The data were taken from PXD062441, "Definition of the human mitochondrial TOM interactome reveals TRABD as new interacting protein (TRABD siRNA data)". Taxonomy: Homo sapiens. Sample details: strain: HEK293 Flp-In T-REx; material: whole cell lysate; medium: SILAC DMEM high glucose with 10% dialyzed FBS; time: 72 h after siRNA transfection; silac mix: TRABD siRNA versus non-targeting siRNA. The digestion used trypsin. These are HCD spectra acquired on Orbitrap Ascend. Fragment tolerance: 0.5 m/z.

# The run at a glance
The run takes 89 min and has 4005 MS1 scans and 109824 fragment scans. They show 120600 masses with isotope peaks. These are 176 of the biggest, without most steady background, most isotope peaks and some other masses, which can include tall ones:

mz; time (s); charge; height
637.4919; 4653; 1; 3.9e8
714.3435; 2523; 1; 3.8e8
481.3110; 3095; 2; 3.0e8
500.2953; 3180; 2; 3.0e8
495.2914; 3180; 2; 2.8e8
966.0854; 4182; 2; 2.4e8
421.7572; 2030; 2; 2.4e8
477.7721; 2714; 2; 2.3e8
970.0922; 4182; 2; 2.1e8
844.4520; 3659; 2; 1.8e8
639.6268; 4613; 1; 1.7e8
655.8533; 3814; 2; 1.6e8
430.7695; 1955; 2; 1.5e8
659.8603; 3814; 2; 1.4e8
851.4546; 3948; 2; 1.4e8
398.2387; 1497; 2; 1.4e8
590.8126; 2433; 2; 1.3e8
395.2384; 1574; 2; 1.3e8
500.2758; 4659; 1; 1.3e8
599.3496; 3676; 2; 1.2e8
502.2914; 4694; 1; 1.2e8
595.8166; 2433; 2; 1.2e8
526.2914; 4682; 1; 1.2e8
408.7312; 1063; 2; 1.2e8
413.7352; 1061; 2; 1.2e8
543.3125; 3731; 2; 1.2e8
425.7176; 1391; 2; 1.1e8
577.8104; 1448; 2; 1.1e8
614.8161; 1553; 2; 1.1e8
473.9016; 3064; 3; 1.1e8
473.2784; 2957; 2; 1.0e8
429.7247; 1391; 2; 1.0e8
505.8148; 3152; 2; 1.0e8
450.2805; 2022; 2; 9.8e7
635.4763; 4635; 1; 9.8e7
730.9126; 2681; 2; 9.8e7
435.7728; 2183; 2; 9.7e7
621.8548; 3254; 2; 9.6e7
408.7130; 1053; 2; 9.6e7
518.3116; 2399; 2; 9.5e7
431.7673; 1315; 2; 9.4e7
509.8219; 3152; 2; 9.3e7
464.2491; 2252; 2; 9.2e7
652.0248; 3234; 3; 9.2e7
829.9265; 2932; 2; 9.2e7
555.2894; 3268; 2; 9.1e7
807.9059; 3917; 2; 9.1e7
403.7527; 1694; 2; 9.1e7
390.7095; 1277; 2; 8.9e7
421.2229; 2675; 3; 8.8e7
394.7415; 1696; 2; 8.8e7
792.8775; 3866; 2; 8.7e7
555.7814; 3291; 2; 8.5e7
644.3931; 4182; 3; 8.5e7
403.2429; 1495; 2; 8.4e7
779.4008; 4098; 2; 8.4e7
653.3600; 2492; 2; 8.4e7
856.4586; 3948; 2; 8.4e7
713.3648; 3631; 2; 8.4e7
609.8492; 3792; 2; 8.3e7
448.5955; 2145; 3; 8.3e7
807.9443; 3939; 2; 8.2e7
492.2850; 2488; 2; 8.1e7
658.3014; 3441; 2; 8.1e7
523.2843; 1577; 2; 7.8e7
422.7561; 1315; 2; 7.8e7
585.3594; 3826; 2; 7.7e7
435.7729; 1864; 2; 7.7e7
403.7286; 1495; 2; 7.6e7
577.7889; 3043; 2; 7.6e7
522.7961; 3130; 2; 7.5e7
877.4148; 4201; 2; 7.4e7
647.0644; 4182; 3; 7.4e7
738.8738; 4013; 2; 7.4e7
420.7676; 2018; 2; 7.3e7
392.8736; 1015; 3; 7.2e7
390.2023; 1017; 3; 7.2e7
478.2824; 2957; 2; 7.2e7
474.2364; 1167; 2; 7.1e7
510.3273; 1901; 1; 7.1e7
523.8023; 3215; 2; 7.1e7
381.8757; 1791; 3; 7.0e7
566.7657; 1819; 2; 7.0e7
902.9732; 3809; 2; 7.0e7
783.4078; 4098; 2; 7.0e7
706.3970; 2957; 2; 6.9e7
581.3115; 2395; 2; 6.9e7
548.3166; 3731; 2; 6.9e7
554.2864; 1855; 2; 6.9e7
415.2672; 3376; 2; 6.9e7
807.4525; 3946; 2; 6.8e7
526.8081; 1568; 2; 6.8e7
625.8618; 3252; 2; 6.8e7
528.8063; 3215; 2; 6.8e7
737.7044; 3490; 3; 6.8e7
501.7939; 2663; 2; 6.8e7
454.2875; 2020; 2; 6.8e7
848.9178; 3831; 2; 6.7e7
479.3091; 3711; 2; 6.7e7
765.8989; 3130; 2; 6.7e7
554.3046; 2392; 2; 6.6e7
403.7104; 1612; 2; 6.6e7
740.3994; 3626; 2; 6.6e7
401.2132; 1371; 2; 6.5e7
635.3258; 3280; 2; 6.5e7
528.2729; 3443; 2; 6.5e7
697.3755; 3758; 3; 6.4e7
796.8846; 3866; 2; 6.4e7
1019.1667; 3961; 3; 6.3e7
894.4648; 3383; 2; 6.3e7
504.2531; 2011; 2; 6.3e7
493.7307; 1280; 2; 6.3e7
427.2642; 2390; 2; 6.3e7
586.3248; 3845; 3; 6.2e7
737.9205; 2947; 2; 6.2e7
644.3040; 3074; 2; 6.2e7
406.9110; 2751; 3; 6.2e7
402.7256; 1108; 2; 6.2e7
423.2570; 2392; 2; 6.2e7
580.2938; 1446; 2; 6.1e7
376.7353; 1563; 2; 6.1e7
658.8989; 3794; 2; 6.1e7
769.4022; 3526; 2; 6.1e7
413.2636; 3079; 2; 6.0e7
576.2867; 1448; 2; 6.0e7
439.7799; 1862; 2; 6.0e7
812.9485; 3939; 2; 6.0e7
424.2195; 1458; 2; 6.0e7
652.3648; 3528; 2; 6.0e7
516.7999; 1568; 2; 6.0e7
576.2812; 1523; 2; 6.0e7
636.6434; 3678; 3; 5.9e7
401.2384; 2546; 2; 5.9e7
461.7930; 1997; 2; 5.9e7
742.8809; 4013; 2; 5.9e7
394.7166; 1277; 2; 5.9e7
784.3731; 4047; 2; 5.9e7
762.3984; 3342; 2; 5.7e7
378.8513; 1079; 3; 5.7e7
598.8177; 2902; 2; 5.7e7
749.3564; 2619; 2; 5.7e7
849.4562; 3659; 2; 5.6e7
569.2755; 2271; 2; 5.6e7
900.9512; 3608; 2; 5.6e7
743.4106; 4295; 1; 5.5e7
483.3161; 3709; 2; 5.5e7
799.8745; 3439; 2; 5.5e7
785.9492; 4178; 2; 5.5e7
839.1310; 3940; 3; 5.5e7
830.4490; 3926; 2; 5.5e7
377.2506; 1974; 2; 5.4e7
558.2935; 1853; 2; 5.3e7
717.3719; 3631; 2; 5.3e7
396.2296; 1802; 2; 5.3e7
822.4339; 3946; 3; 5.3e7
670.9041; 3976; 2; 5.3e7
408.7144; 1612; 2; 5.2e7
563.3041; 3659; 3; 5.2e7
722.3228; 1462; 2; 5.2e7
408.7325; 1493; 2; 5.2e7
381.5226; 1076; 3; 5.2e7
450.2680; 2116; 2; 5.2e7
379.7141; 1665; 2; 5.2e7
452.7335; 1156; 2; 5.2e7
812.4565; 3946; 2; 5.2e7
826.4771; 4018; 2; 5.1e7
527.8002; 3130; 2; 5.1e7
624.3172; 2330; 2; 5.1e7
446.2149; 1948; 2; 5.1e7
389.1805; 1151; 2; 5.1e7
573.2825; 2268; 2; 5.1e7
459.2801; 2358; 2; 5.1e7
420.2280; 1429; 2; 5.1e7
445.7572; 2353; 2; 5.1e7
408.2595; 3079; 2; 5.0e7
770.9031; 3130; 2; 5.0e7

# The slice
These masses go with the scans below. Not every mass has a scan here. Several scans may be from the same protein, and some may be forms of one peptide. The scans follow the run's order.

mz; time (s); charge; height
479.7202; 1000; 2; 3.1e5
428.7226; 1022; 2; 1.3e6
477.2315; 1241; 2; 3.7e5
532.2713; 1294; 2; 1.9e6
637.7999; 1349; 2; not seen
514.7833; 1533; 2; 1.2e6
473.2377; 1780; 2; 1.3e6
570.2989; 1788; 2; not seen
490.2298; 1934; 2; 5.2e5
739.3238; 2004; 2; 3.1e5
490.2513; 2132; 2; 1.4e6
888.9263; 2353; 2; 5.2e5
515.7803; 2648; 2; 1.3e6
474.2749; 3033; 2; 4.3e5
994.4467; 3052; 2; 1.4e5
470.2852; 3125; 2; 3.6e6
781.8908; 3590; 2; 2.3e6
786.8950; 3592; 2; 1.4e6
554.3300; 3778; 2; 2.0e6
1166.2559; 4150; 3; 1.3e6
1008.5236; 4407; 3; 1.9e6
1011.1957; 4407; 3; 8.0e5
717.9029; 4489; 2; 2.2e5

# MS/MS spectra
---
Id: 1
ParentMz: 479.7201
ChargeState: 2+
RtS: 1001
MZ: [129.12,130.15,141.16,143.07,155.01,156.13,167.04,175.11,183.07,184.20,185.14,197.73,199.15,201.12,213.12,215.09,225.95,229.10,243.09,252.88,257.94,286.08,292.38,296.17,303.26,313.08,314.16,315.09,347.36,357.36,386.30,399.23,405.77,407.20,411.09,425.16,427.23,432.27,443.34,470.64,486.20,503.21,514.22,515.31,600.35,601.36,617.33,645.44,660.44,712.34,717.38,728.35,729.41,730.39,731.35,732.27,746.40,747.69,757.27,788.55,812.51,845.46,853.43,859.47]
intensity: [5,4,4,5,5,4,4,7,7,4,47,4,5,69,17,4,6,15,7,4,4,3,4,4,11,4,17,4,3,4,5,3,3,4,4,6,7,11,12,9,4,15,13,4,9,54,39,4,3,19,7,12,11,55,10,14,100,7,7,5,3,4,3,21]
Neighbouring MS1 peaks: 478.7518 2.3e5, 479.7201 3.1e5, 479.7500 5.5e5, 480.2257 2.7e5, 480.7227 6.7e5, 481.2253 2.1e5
Possible sequences:
- DLESAEER[Label:13C(6)15N(4)]: 99%
Protein: 26S proteasome non-ATPase regulatory subunit 3 (PSMD3, O43242)
Fragment assignments: y1+ at 185.14, a2+ at 201.12, b2+ at 229.10, y2-H2O+ at 296.17, y2+ at 314.16, b4-H2O+ at 427.23, y3+ at 443.34, p-H2O++ at 470.64, y4+ at 514.22, y4+ 13C at 515.31, y5+ at 601.36, a6+ at 617.33, y6-H2O+ at 712.34, y6+ at 730.39, y6+ 13C at 731.35

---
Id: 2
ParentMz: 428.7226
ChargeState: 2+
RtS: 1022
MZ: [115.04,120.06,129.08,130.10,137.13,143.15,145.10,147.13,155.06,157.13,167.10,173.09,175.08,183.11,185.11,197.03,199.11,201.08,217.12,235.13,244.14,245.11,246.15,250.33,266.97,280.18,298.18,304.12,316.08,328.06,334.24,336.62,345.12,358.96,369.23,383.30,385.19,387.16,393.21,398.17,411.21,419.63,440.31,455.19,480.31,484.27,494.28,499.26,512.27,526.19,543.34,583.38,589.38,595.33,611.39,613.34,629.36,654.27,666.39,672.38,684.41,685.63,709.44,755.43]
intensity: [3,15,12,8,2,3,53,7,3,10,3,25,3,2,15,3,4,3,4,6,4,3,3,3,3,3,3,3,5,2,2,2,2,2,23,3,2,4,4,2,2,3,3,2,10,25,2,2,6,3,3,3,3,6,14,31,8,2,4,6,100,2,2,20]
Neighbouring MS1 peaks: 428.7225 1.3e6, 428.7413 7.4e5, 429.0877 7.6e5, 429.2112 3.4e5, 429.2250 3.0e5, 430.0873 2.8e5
Possible sequences:
- TAAEDAIR[Label:13C(6)15N(4)]: 99%
Protein: RNA-binding protein 4 (RBM4, Q9BWF3) (or a close relative)
Fragment assignments: a2+ at 145.10, b2-H2O+ at 155.06, y1-H2O+ at 167.10, b2+ at 173.09, y1+ at 185.11, b3+ at 244.14, y2-H2O+ at 280.18, y2+ at 298.18, y3+ at 369.23, y4+ at 484.27, y5-H2O+ at 595.33, y5+ at 613.34, b7-H2O+ at 654.27, y6-H2O+ at 666.39, b7+ at 672.38, y6+ at 684.41, y7+ at 755.43

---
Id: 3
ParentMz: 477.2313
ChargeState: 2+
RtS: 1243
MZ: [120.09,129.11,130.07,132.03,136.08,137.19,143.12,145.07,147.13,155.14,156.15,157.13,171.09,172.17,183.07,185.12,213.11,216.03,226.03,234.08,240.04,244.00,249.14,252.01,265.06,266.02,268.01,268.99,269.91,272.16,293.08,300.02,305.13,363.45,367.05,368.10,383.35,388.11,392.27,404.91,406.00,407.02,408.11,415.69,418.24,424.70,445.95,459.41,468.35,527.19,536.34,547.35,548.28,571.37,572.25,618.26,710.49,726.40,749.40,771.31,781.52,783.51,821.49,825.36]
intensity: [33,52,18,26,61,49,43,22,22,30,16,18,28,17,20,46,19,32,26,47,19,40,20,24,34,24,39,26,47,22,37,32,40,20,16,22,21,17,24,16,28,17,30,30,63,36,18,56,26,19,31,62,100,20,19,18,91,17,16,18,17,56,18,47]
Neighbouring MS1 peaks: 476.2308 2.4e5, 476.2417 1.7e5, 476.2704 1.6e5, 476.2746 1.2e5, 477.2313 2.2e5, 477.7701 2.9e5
Possible sequences:
- [Carbamidomethyl]-ADYEIASK: 70%
- AD[Carbamidomethyl]YEIASK: 15%
The doubt is over which residue is modified.
Protein: Putative RNA-binding protein Luc7-like 2 (LUC7L2, Q9Y383) (or a close relative)
Fragment assignments under the best match: b1+ at 129.11, Y immonium at 136.08, y1+ at 147.13, a2+ at 216.03, b2-H2O+ at 226.03, y2+ at 234.08, b2+ at 244.00, y3+ at 305.13, y4+ at 418.24, p-H2O++ at 468.35, b4+ at 536.34, y5+ at 547.35, y6+ at 710.49, y7+ at 825.36

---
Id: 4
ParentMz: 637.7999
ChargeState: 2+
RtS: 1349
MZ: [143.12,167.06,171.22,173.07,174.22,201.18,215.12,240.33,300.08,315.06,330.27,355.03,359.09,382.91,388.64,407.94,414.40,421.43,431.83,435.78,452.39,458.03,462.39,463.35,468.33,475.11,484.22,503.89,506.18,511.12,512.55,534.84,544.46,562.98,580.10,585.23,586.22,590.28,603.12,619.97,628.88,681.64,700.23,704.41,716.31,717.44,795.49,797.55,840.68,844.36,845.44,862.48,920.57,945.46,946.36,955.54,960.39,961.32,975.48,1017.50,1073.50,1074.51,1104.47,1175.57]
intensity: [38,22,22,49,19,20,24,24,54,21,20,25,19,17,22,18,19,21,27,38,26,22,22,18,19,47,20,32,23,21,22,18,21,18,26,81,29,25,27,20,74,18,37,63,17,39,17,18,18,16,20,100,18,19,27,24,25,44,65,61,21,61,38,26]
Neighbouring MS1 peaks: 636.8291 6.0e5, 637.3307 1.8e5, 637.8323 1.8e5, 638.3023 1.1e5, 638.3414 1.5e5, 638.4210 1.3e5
Possible sequences:
- VAELSATQC[Carbamidomethyl]C[Carbamidomethyl]K[Label:13C(6)15N(2)]: 99%
Protein: DDB1- and CUL4-associated factor 8 (DCAF8, Q5TAQ9)
Fragment assignments: a2+ at 143.12, b2+ at 171.22, b3+ at 300.08, y2+ at 315.06, y7++ at 431.83, y3+ at 475.11, y4-H2O+ at 585.23, y4-H2O+ 13C at 586.22, y4+ at 603.12, p-H2O++ at 628.88, y5+ at 704.41, y7-H2O+ at 844.36, y7+ at 862.48, b9+ at 960.39, y8+ at 975.48, y9+ at 1104.47, y10+ at 1175.57

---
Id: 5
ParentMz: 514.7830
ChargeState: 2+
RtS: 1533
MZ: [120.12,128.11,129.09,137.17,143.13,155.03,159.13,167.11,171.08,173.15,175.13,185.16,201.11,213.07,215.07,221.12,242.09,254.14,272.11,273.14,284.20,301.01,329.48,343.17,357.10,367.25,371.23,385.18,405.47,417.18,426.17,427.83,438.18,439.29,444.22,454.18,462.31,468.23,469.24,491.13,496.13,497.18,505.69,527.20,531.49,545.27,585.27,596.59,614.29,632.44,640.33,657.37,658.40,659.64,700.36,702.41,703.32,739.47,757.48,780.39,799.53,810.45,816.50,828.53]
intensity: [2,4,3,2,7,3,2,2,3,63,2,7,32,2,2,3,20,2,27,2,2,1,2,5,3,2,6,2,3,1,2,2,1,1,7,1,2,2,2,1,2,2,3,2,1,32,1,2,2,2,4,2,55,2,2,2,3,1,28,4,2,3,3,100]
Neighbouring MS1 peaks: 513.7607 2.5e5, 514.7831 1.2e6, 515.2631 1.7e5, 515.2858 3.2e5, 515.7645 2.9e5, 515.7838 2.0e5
Possible sequences:
- TVAVITSDGR[Label:13C(6)15N(4)]: 99%
Protein: U6 snRNA-associated Sm-like protein LSm8 (LSM8, O95777)
Fragment assignments: y1-H2O+ at 167.11, a2+ at 173.15, y1+ at 185.16, b2+ at 201.11, y2+ at 242.09, b3+ at 272.11, a4+ at 343.17, y3+ at 357.10, b4+ at 371.23, y4+ at 444.22, y5-H2O+ at 527.20, y5+ at 545.27, y6-H2O+ at 640.33, y6+ at 658.40, y7+ at 757.48, y8-H2O+ at 810.45, a9+ at 816.50, y8+ at 828.53

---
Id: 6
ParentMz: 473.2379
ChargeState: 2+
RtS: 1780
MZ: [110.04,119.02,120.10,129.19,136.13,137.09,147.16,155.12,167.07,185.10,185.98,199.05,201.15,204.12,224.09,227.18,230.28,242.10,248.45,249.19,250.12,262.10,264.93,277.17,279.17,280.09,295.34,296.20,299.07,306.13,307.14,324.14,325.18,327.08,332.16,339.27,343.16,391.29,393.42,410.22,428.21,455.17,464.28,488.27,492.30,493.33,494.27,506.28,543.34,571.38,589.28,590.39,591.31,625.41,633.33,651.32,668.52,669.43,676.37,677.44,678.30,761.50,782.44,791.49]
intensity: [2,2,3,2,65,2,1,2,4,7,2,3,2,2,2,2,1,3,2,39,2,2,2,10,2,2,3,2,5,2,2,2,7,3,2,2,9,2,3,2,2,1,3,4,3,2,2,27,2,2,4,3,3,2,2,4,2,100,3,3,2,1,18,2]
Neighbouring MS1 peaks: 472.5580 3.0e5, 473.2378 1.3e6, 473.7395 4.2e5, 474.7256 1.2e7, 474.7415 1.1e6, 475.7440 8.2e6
Possible sequences:
- YLYYTGR[Label:13C(6)15N(4)]: 99%
Protein: 26S proteasome non-ATPase regulatory subunit 3 (PSMD3, O43242)
Fragment assignments: y1-H2O+ at 167.07, y1+ at 185.10, y2-H2O+ at 224.09, y2+ at 242.10, a2+ at 249.19, b2+ at 277.17, y3-H2O+ at 325.18, y3+ at 343.16, p-H2O++ at 464.28, y4-H2O+ at 488.27, y4+ at 506.28, y5-H2O+ at 651.32, y5+ at 669.43, a5+ at 676.37, y6+ at 782.44

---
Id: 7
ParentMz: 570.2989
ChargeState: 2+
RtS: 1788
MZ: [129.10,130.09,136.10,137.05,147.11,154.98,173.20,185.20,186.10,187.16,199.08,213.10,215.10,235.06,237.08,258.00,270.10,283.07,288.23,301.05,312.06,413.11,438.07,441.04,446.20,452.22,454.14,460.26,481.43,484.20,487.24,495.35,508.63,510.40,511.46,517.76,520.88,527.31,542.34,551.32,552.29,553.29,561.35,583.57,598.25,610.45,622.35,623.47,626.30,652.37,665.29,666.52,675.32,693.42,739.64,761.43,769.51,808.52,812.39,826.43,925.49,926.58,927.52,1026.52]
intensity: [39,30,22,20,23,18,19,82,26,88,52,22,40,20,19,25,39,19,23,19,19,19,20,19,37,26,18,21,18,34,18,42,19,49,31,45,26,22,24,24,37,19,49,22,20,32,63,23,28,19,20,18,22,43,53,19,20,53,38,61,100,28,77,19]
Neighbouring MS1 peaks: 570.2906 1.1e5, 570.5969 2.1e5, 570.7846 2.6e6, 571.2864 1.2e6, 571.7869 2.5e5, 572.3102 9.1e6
Possible sequences:
- LTVSEDGPGVR[Label:13C(6)15N(4)]: 99%
Protein: Probable RNA polymerase II nuclear localization protein SLC7A6OS (SLC7A6OS, Q96CW6)
Fragment assignments: y1+ at 185.20, a2+ at 187.16, b2+ at 215.10, y5+ at 495.35, p-H2O++ at 561.35, y6+ at 610.45, y8+ at 826.43, y9+ at 925.49, y9+ 13C at 926.58, y10+ at 1026.52

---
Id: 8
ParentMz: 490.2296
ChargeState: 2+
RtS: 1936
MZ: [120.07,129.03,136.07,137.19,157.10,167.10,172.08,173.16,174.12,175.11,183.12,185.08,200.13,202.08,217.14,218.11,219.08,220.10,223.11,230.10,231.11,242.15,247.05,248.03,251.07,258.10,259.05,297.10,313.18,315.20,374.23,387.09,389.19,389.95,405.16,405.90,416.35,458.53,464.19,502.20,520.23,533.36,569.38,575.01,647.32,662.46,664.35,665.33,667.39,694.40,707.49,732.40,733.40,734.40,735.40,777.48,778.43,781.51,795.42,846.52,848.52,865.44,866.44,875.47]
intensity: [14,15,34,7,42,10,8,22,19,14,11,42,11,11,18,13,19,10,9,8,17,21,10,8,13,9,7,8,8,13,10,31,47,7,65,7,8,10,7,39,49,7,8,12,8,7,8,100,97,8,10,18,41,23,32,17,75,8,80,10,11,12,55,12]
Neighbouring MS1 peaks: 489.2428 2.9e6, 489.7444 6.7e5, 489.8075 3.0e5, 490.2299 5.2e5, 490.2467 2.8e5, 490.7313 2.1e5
Possible sequences:
- NSLYDMAR[Label:13C(6)15N(4)]: 99%
Protein: RNA-binding protein 4 (RBM4, Q9BWF3) (or a close relative)
Fragment assignments: Y immonium at 136.07, y1-H2O+ at 167.10, y1+ at 185.08, b2+ at 202.08, b3-H2O+ at 297.10, b3+ at 315.20, y3+ at 387.09, y4+ at 502.20, y5-H2O+ at 647.32, y5+ at 665.33, y6+ at 778.43, b7+ at 795.42, y7+ at 865.44

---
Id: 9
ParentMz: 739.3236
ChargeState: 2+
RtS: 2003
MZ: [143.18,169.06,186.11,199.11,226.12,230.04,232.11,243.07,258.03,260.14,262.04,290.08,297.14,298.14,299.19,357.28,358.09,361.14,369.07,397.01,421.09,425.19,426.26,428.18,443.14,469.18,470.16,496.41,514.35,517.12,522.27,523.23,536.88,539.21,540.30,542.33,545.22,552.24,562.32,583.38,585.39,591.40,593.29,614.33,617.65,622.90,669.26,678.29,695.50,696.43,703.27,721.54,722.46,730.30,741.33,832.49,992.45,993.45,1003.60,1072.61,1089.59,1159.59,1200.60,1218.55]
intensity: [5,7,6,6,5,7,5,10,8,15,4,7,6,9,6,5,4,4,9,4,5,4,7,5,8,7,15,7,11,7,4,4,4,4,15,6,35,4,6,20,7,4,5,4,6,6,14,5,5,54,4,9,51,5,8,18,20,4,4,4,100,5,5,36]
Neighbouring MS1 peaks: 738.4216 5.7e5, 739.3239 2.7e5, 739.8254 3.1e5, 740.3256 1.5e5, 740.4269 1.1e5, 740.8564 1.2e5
Possible sequences:
- VC[Carbamidomethyl]EPC[Carbamidomethyl]YEQLNR[Label:13C(6)15N(4)]: 99%
Protein: Hepatocyte growth factor-regulated tyrosine kinase substrate (HGS, O14964)
Fragment assignments: a2+ at 232.11, b2-NH3+ at 243.07, b2+ at 260.14, y2+ at 299.19, a3+ at 361.14, y4-H2O+ at 522.27, y4+ at 540.30, y8++ at 545.22, y5+ at 669.26, p-H2O++ at 730.30, y6+ at 832.49, y7+ at 992.45, y7+ 13C at 993.45, y8+ at 1089.59, y9-H2O+ at 1200.60, y9+ at 1218.55

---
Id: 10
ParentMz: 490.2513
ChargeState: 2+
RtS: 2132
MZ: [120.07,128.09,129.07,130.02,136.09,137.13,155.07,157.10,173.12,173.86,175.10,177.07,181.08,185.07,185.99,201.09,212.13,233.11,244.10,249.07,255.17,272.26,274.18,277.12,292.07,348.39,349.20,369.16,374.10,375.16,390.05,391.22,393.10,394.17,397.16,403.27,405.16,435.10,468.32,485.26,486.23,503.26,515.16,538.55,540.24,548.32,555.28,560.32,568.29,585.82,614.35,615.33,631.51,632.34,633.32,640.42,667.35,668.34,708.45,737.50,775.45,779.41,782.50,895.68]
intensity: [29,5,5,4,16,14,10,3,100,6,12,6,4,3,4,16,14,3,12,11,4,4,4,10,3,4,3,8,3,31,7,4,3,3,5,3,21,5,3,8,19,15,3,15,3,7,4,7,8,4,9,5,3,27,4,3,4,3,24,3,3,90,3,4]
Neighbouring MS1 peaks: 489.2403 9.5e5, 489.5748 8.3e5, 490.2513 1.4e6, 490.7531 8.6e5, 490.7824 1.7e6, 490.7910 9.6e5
Possible sequences:
- SLFEQYGK[Label:13C(6)15N(2)]: 99%
Protein: RNA-binding protein 4 (RBM4, Q9BWF3) (or a close relative)
Fragment assignments: F immonium at 120.07, Y immonium at 136.09, y1+ at 155.07, a2+ at 173.12, b2+ at 201.09, y2+ at 212.13, y3+ at 375.16, y4-H2O+ at 485.26, y4-NH3+ at 486.23, y4+ at 503.26, y5-H2O+ at 614.35, y5+ at 632.34, y5+ 13C at 633.32, y6+ at 779.41

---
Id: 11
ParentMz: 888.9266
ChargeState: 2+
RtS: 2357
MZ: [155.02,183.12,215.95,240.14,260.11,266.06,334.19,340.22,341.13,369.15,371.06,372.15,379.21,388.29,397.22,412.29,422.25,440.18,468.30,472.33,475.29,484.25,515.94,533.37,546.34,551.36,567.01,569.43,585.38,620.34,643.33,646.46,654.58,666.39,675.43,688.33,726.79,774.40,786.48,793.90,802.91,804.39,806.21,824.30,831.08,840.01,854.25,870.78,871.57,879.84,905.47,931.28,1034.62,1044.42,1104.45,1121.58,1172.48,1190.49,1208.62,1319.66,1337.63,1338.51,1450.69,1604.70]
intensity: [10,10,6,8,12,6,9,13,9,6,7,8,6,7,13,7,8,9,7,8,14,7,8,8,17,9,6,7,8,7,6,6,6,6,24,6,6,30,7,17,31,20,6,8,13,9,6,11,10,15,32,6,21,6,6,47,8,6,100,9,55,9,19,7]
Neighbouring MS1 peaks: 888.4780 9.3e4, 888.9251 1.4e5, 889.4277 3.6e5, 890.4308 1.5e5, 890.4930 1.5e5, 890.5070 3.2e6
Possible sequences:
- TAGPLESSETEEASQLK: 99%
Protein: Ribosome-binding protein 1 (RRBP1, Q9P2E9)
Fragment assignments: b2-H2O+ at 155.02, y2+ at 260.11, y3+ at 388.29, a5+ at 412.29, b5-H2O+ at 422.25, b5+ at 440.18, y4+ at 475.29, y5+ at 546.34, b6-H2O+ at 551.36, b6+ at 569.43, y6+ at 675.43, y14++ at 774.40, y7-H2O+ at 786.48, y15-H2O++ at 793.90, y15++ at 802.91, y7+ at 804.39, b9-H2O+ at 854.25, p-H2O++ at 879.84, y8+ at 905.47, y9+ at 1034.62, y10-NH3+ at 1104.45, y10+ at 1121.58, y11-H2O+ at 1190.49, y11+ at 1208.62, y12-H2O+ at 1319.66, y12+ at 1337.63, y12+ 13C at 1338.51, y13+ at 1450.69, y15+ at 1604.70

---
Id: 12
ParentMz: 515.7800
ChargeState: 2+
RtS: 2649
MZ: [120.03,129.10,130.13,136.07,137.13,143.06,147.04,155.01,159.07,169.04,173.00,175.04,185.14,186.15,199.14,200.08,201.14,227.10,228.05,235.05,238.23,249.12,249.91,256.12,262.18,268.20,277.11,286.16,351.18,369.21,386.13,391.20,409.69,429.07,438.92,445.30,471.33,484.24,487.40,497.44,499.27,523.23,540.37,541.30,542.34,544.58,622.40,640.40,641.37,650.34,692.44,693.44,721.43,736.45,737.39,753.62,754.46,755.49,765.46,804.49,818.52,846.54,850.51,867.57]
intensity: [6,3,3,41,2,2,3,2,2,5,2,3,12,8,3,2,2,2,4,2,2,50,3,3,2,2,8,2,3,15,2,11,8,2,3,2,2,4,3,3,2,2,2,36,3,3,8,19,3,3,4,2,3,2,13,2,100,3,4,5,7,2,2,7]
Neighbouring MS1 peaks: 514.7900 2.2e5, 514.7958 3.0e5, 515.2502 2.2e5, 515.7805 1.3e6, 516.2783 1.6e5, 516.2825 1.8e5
Possible sequences:
- YINVGDLAR[Label:13C(6)15N(4)]: 99%
Protein: Adenylate kinase isoenzyme 6 (AK6, Q9Y3D8)
Fragment assignments: y1+ at 185.14, y2-H2O+ at 238.23, a2+ at 249.12, y2+ at 256.12, b2+ at 277.11, y3-H2O+ at 351.18, y3+ at 369.21, b3+ at 391.20, y4+ at 484.24, y5-H2O+ at 523.23, y5+ at 541.30, y5+ 13C at 542.34, y6-H2O+ at 622.40, y6+ at 640.40, y6+ 13C at 641.37, y7-NH3+ at 737.39, y7+ at 754.46, y7+ 13C at 755.49, y8-NH3+ at 850.51, y8+ at 867.57

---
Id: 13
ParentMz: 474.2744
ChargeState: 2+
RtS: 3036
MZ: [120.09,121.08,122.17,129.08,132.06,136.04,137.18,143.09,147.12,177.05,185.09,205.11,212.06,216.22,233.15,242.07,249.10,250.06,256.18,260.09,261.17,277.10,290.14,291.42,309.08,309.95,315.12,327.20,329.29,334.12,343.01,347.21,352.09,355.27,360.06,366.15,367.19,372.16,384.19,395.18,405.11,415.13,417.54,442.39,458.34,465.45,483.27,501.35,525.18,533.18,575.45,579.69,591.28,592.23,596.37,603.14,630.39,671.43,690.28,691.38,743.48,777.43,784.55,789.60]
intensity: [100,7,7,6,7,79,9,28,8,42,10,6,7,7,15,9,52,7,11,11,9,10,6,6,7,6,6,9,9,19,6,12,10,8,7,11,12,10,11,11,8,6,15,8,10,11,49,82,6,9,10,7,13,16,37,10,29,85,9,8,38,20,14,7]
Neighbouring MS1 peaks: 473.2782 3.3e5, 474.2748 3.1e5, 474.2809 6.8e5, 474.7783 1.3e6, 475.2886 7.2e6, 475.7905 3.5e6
Possible sequences:
- GFFLVQTK[Label:13C(6)15N(2)]: 99%
Protein: Protein XRP2 (RP2, O75695)
Fragment assignments: F immonium at 120.09, a2+ at 177.05, b2+ at 205.11, y2+ at 256.18, b3-H2O+ at 334.12, b3+ at 352.09, y3-NH3+ at 367.19, y3+ at 384.19, p-H2O++ at 465.45, y4+ at 483.27, y5+ at 596.37, y6+ at 743.48

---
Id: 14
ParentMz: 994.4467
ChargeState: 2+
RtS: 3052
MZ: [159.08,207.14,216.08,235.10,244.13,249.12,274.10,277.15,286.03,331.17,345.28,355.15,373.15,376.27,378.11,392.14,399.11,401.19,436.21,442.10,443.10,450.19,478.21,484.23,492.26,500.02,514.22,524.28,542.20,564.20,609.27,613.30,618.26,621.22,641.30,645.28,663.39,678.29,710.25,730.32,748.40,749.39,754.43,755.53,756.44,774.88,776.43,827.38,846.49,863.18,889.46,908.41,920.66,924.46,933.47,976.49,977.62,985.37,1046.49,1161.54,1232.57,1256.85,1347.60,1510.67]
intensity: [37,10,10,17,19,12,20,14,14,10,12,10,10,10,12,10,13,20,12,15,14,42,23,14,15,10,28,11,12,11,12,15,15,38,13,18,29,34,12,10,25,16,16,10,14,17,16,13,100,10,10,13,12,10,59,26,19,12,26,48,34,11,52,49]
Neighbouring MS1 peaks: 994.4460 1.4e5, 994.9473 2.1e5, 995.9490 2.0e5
Possible sequences:
- FSGWYDADLSPAGHEEAK[Label:13C(6)15N(2)]: 99%
Protein: Phosphoglycerate mutase 1 (PGAM1, P18669)
Fragment assignments: W immonium at 159.08, a2+ at 207.14, b2+ at 235.10, b3-H2O+ at 274.10, y3+ at 355.15, a4+ at 450.19, b4+ at 478.21, y4+ at 484.23, a5+ at 613.30, y5+ at 621.22, b5+ at 641.30, y6+ at 678.29, y7+ at 749.39, b7+ at 827.38, y8+ at 846.49, y9+ at 933.47, p-H2O++ at 985.37, y10+ at 1046.49, y11+ at 1161.54, y12+ at 1232.57, y13+ at 1347.60, y14+ at 1510.67

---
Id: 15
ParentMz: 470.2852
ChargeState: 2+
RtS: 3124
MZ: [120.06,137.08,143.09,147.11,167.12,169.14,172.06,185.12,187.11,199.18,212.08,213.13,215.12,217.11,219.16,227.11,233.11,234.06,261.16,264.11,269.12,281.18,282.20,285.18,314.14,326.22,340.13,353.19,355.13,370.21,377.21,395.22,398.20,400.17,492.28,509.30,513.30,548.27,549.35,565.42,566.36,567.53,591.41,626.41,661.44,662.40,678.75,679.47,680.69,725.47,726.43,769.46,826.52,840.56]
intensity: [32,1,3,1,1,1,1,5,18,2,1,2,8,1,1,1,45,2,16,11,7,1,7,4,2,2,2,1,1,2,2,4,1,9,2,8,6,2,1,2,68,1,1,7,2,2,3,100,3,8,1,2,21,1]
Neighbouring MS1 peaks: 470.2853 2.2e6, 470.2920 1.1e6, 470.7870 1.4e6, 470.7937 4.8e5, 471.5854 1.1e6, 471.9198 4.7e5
Possible sequences:
- LFIGNLPR[Label:13C(6)15N(4)]: 99%
Protein: RNA-binding protein 4 (RBM4, Q9BWF3) (or a close relative)
Fragment assignments: F immonium at 120.06, y1+ at 185.12, a2+ at 233.11, b2+ at 261.16, y2-H2O+ at 264.11, y2+ at 282.20, y3-H2O+ at 377.21, y3+ at 395.22, y4+ at 509.30, y5+ at 566.36, y5+ 13C at 567.53, y6-H2O+ at 661.44, y6+ at 679.47, y7+ at 826.52

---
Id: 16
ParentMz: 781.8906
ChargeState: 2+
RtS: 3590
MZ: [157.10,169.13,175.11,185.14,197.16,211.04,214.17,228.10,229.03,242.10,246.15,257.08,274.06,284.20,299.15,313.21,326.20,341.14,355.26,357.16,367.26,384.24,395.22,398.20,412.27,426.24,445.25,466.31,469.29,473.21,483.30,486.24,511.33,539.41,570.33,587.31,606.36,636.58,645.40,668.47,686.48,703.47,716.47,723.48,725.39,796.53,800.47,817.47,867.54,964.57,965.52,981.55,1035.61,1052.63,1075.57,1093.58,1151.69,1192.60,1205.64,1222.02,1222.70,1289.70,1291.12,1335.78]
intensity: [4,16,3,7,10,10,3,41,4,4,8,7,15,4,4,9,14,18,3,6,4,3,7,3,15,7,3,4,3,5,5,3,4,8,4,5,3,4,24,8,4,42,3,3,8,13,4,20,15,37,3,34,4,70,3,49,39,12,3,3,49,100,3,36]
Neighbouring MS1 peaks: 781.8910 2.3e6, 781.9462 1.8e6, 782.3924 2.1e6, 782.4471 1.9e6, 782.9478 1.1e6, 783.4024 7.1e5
Possible sequences:
- IC[Carbamidomethyl]PVEFNPNFVAR: 99%
Protein: Multifunctional methyltransferase subunit TRM112-like protein (TRMT112, Q9UI30)
Fragment assignments: y1-H2O+ at 157.10, y1+ at 175.11, y2-H2O+ at 228.10, b2-NH3+ at 257.08, b2+ at 274.06, y5+ at 606.36, y11++ at 645.40, y6-NH3+ at 686.48, y6+ at 703.47, y12++ at 725.39, y7-NH3+ at 800.47, y7+ at 817.47, y8+ at 964.57, y8+ 13C at 965.52, y9-H2O+ at 1075.57, y9+ at 1093.58, y10+ at 1192.60, y11+ at 1289.70

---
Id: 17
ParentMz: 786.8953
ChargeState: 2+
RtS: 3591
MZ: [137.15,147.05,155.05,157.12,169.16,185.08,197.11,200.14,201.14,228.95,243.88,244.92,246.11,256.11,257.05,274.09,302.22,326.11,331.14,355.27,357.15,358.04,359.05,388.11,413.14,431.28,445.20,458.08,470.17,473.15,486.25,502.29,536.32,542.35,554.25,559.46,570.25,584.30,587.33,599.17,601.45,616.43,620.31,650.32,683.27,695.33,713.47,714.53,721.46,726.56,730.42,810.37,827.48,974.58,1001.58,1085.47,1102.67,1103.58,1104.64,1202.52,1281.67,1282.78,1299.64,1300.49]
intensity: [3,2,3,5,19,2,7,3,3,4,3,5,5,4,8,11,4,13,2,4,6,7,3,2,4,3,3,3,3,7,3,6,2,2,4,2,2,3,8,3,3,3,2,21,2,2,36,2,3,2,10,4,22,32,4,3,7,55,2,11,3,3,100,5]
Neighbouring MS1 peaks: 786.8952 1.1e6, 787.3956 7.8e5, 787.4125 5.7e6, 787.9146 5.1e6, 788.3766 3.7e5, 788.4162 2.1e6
Against scan 16, the neutral mass is about 10.01 Da heavier. The peaks in common include that scan's b2+. Shifted by that mass: scan 16's y1+ to 185.08, y5+ to 616.43, y6+ to 713.47, y7+ to 827.48, y8+ to 974.58.
Possible sequences:
- IC[Carbamidomethyl]PVEFNPNFVAR[Label:13C(6)15N(4)]: 99%
Protein: Multifunctional methyltransferase subunit TRM112-like protein (TRMT112, Q9UI30)
Fragment assignments: y3-H2O++ at 169.16, y1+ at 185.08, a2+ at 246.11, b2+ at 274.09, y3+ at 355.27, b4+ at 470.17, y4+ at 502.29, y5+ at 616.43, y11++ at 650.32, y6+ at 713.47, y6+ 13C at 714.53, y12++ at 730.42, y7-NH3+ at 810.37, y7+ at 827.48, y8+ at 974.58, y9-H2O+ at 1085.47, y9+ at 1103.58, y9+ 13C at 1104.64, y10+ at 1202.52, y11-H2O+ at 1281.67, y11+ at 1299.64, y11+ 13C at 1300.49

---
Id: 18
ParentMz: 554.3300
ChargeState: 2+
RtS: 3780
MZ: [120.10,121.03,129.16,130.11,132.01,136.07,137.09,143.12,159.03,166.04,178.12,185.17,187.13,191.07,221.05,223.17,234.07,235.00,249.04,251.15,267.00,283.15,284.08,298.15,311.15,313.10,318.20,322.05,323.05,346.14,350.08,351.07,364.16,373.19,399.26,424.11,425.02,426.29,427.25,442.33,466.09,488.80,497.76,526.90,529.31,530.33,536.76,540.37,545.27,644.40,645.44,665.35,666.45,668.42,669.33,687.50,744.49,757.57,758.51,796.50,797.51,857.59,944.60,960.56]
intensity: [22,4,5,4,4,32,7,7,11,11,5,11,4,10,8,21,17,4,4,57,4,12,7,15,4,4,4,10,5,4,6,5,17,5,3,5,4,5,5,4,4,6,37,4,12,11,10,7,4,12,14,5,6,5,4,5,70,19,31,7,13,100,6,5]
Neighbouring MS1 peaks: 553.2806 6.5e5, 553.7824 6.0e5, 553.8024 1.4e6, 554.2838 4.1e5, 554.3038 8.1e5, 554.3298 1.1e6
Possible sequences:
- LHLGFIEIR[Label:13C(6)15N(4)]: 99%
Protein: Putative RNA-binding protein Luc7-like 2 (LUC7L2, Q9Y383)
Fragment assignments: F immonium at 120.10, y1+ at 185.17, a2+ at 223.17, b2+ at 251.15, y2+ at 298.15, b3+ at 364.16, y3+ at 427.25, y8++ at 497.76, y5+ at 687.50, y6+ at 744.49, y7+ at 857.59

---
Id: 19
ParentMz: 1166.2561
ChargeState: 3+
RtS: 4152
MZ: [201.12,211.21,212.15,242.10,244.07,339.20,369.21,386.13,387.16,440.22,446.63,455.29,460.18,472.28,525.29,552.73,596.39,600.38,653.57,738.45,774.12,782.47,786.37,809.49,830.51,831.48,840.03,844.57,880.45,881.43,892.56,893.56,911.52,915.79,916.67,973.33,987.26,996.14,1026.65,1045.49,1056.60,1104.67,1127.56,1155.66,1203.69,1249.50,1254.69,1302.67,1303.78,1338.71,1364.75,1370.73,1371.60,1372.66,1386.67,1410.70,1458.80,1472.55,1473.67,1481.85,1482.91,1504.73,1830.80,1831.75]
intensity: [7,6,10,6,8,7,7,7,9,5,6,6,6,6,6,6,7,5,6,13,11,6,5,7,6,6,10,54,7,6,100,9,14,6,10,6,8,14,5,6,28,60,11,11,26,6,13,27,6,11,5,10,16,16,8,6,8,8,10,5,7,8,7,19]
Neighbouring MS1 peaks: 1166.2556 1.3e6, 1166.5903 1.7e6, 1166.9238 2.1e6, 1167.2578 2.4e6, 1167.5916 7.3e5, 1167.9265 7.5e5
Possible sequences:
- SIEALLEAGQAR[Label:13C(6)15N(4)]DAQDVQASQAEADQQQTR[Label:13C(6)15N(4)]LK[Label:13C(6)15N(2)]: 30%
Protein: Ribosome-binding protein 1 (RRBP1, Q9P2E9), if the peptide is right
Fragment assignments: b2+ at 201.12, y7++ at 460.18, y11++ at 653.57, b7-H2O+ at 738.45, b15++ at 782.47, b8-H2O+ at 809.49, b16++ at 840.03, b17-H2O++ at 880.45, y29+++ at 1056.60, b12+ at 1249.50, b13+ at 1364.75, y25++ at 1371.60, b28-H2O++ at 1472.55, b28++ at 1481.85

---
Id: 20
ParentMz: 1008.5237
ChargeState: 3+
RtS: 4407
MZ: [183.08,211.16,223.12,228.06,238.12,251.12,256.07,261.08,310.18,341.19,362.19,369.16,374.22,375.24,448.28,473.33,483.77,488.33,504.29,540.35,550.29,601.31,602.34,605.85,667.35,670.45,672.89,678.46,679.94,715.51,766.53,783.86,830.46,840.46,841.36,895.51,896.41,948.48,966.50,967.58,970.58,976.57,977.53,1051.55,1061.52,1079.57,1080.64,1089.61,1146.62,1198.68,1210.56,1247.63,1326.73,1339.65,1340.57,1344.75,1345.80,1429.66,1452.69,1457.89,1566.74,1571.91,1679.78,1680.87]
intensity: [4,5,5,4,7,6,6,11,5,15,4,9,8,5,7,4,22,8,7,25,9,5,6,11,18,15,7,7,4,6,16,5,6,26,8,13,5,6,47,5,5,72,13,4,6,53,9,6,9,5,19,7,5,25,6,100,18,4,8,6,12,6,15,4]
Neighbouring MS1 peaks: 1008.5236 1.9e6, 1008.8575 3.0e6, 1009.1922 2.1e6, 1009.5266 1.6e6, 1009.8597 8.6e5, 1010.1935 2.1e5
Possible sequences:
- HLEGLSEEAIMELNLPTGIPIVYELDK: 99%
Protein: Phosphoglycerate mutase 1 (PGAM1, P18669)
Fragment assignments: a2+ at 223.12, b2+ at 251.12, b3-H2O+ at 362.19, b8++ at 448.28, b9++ at 483.77, y4+ at 504.29, b10++ at 540.35, b5+ at 550.29, b11++ at 605.85, y5+ at 667.35, b12++ at 670.45, y12++ at 672.89, y6+ or b7+ at 766.53, b14++ at 783.86, b15++ at 840.46, b8+ at 895.51, b8+ 13C at 896.41, b9-H2O+ at 948.48, b9+ at 966.50, b9+ 13C at 967.58, y8+ at 976.57, y8+ 13C at 977.53, a10+ at 1051.55, b10-H2O+ at 1061.52, b10+ at 1079.57, b10+ 13C at 1080.64, y9+ at 1089.61, y10+ at 1146.62, b11+ at 1210.56, y11+ at 1247.63, y12-H2O+ at 1326.73, b12+ at 1339.65, b12+ 13C at 1340.57, y12+ at 1344.75, y12+ 13C at 1345.80, b13+ at 1452.69, y13+ at 1457.89, b14+ at 1566.74, y14+ at 1571.91, b15+ at 1679.78, b15+ 13C at 1680.87

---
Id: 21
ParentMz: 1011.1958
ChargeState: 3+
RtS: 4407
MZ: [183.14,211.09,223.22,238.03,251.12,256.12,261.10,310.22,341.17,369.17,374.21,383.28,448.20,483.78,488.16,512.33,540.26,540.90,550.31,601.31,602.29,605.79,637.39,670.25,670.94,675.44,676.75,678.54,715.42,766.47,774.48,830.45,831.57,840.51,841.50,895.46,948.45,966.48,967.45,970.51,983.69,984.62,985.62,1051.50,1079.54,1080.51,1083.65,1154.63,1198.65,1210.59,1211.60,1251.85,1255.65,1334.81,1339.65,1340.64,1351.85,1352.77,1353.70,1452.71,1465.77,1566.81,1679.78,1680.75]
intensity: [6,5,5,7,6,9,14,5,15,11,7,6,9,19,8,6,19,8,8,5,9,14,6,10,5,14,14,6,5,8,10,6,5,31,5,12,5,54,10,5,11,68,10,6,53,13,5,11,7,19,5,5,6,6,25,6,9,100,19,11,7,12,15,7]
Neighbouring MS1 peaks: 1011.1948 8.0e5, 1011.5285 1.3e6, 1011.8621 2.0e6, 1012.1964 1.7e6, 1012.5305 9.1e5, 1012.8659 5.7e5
Compared with scan 20, this peptide measures about 8.02 Da heavier. Recurring here: scan 20's b11+, b11++, b12+, b12++, b13+, b14+, b15+ and b15++. Shifted by that mass: scan 20's y4+ to 512.33, y5+ to 675.44, y8+ to 984.62, y10+ to 1154.63, y11+ to 1255.65.
Possible sequences:
- HLEGLSEEAIMELNLPTGIPIVYELDK[Label:13C(6)15N(2)]: 99%
Protein: Phosphoglycerate mutase 1 (PGAM1, P18669)
Fragment assignments: a2+ at 223.22, b2+ at 251.12, y3+ at 383.28, b8++ at 448.20, b9++ at 483.78, y4+ at 512.33, b10++ at 540.26, b5+ at 550.31, b11++ at 605.79, b6+ at 637.39, b12++ at 670.25, y5+ at 675.44, b7+ at 766.47, y6+ at 774.48, b15++ at 840.51, b8+ at 895.46, b9-H2O+ at 948.45, b9+ at 966.48, b9+ 13C at 967.45, y8+ at 984.62, y8+ 13C at 985.62, a10+ at 1051.50, b10+ at 1079.54, b10+ 13C at 1080.51, y10+ at 1154.63, b11+ at 1210.59, b11+ 13C at 1211.60, b23-H2O++ at 1251.85, y11+ at 1255.65, y12-H2O+ at 1334.81, b12+ at 1339.65, b12+ 13C at 1340.64, y12+ at 1352.77, y12+ 13C at 1353.70, b13+ at 1452.71, y13+ at 1465.77, b14+ at 1566.81, b15+ at 1679.78, b15+ 13C at 1680.75

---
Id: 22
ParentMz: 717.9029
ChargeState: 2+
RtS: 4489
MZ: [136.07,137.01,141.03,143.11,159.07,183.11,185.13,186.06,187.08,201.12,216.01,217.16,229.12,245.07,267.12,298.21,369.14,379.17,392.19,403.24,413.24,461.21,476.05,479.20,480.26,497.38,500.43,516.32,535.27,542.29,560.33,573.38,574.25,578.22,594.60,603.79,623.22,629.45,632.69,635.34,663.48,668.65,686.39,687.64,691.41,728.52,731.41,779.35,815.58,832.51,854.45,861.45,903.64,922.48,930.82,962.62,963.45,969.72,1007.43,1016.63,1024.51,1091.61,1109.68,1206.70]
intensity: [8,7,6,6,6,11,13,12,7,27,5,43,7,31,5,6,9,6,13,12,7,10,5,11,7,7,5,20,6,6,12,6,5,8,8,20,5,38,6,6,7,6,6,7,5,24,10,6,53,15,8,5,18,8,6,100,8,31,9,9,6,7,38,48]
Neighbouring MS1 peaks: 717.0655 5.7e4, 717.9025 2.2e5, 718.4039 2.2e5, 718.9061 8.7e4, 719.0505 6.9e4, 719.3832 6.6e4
Possible sequences:
- EVPFFSVLLFAR[Label:13C(6)15N(4)]: 99%
Protein: Ubiquitin thioesterase otulin (OTULIN, Q96BN8)
Fragment assignments: y1+ at 185.13, a2+ at 201.12, b2+ at 229.12, a3+ at 298.21, y3+ at 403.24, y4+ at 516.32, y10++ at 603.79, y5+ at 629.45, y6+ at 728.52, y7+ at 815.58, y8+ at 962.62, y8+ 13C at 963.45, y9-H2O+ at 1091.61, y9+ at 1109.68, y10+ at 1206.70

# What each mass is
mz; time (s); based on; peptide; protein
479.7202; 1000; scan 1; DLESAEER[Label:13C(6)15N(4)]; PSMD3
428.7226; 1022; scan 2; TAAEDAIR[Label:13C(6)15N(4)]; RBM4 (or a close relative)
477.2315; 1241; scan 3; [Carbamidomethyl]-ADYEIASK (site uncertain); LUC7L2 (or a close relative)
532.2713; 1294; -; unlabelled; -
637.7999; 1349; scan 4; VAELSATQC[Carbamidomethyl]C[Carbamidomethyl]K[Label:13C(6)15N(2)]; DCAF8
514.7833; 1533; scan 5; TVAVITSDGR[Label:13C(6)15N(4)]; LSM8
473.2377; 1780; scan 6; YLYYTGR[Label:13C(6)15N(4)]; PSMD3
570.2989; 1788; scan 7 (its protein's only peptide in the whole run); LTVSEDGPGVR[Label:13C(6)15N(4)]; SLC7A6OS (rests on one peptide)
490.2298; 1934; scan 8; NSLYDMAR[Label:13C(6)15N(4)]; RBM4 (or a close relative)
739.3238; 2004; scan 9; VC[Carbamidomethyl]EPC[Carbamidomethyl]YEQLNR[Label:13C(6)15N(4)]; HGS
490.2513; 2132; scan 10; SLFEQYGK[Label:13C(6)15N(2)]; RBM4 (or a close relative)
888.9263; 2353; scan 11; TAGPLESSETEEASQLK; RRBP1
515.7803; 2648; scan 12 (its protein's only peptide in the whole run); YINVGDLAR[Label:13C(6)15N(4)]; AK6 (rests on one peptide)
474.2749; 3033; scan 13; GFFLVQTK[Label:13C(6)15N(2)]; RP2
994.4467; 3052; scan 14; FSGWYDADLSPAGHEEAK[Label:13C(6)15N(2)]; PGAM1
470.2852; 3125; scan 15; LFIGNLPR[Label:13C(6)15N(4)]; RBM4 (or a close relative)
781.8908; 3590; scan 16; IC[Carbamidomethyl]PVEFNPNFVAR; TRMT112
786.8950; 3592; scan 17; IC[Carbamidomethyl]PVEFNPNFVAR[Label:13C(6)15N(4)]; TRMT112
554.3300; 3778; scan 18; LHLGFIEIR[Label:13C(6)15N(4)]; LUC7L2
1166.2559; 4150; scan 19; SIEALLEAGQAR[Label:13C(6)15N(4)]DAQDVQASQAEADQQQTR[Label:13C(6)15N(4)]LK[Label:13C(6)15N(2)] (only a guess); RRBP1, if the peptide is right
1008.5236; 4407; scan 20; HLEGLSEEAIMELNLPTGIPIVYELDK; PGAM1
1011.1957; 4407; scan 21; HLEGLSEEAIMELNLPTGIPIVYELDK[Label:13C(6)15N(2)]; PGAM1
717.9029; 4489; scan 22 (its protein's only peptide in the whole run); EVPFFSVLLFAR[Label:13C(6)15N(4)]; OTULIN (rests on one peptide)

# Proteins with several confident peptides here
- Scans 1 and 6: 2 peptides of 26S proteasome non-ATPase regulatory subunit 3 (PSMD3, O43242). These scans cover residues 288-294 and 504-511 of its 534 residues.
- Scans 2, 8, 10 and 15: 4 peptides of RNA-binding protein 4 (RBM4, Q9BWF3). These scans cover residues 4-11, 20-27, 46-53 and 342-349 of its 364 residues. Each could also come from a close relative.
- Scans 3 and 18: 2 peptides of Putative RNA-binding protein Luc7-like 2 (LUC7L2, Q9Y383). These scans cover residues 69-76 and 214-222 of its 392 residues. 1 of the peptides could also come from a close relative.
- Scans 14, 20 and 21: 2 peptides of Phosphoglycerate mutase 1 (PGAM1, P18669). These scans cover residues 22-39 and 196-222 of its 254 residues.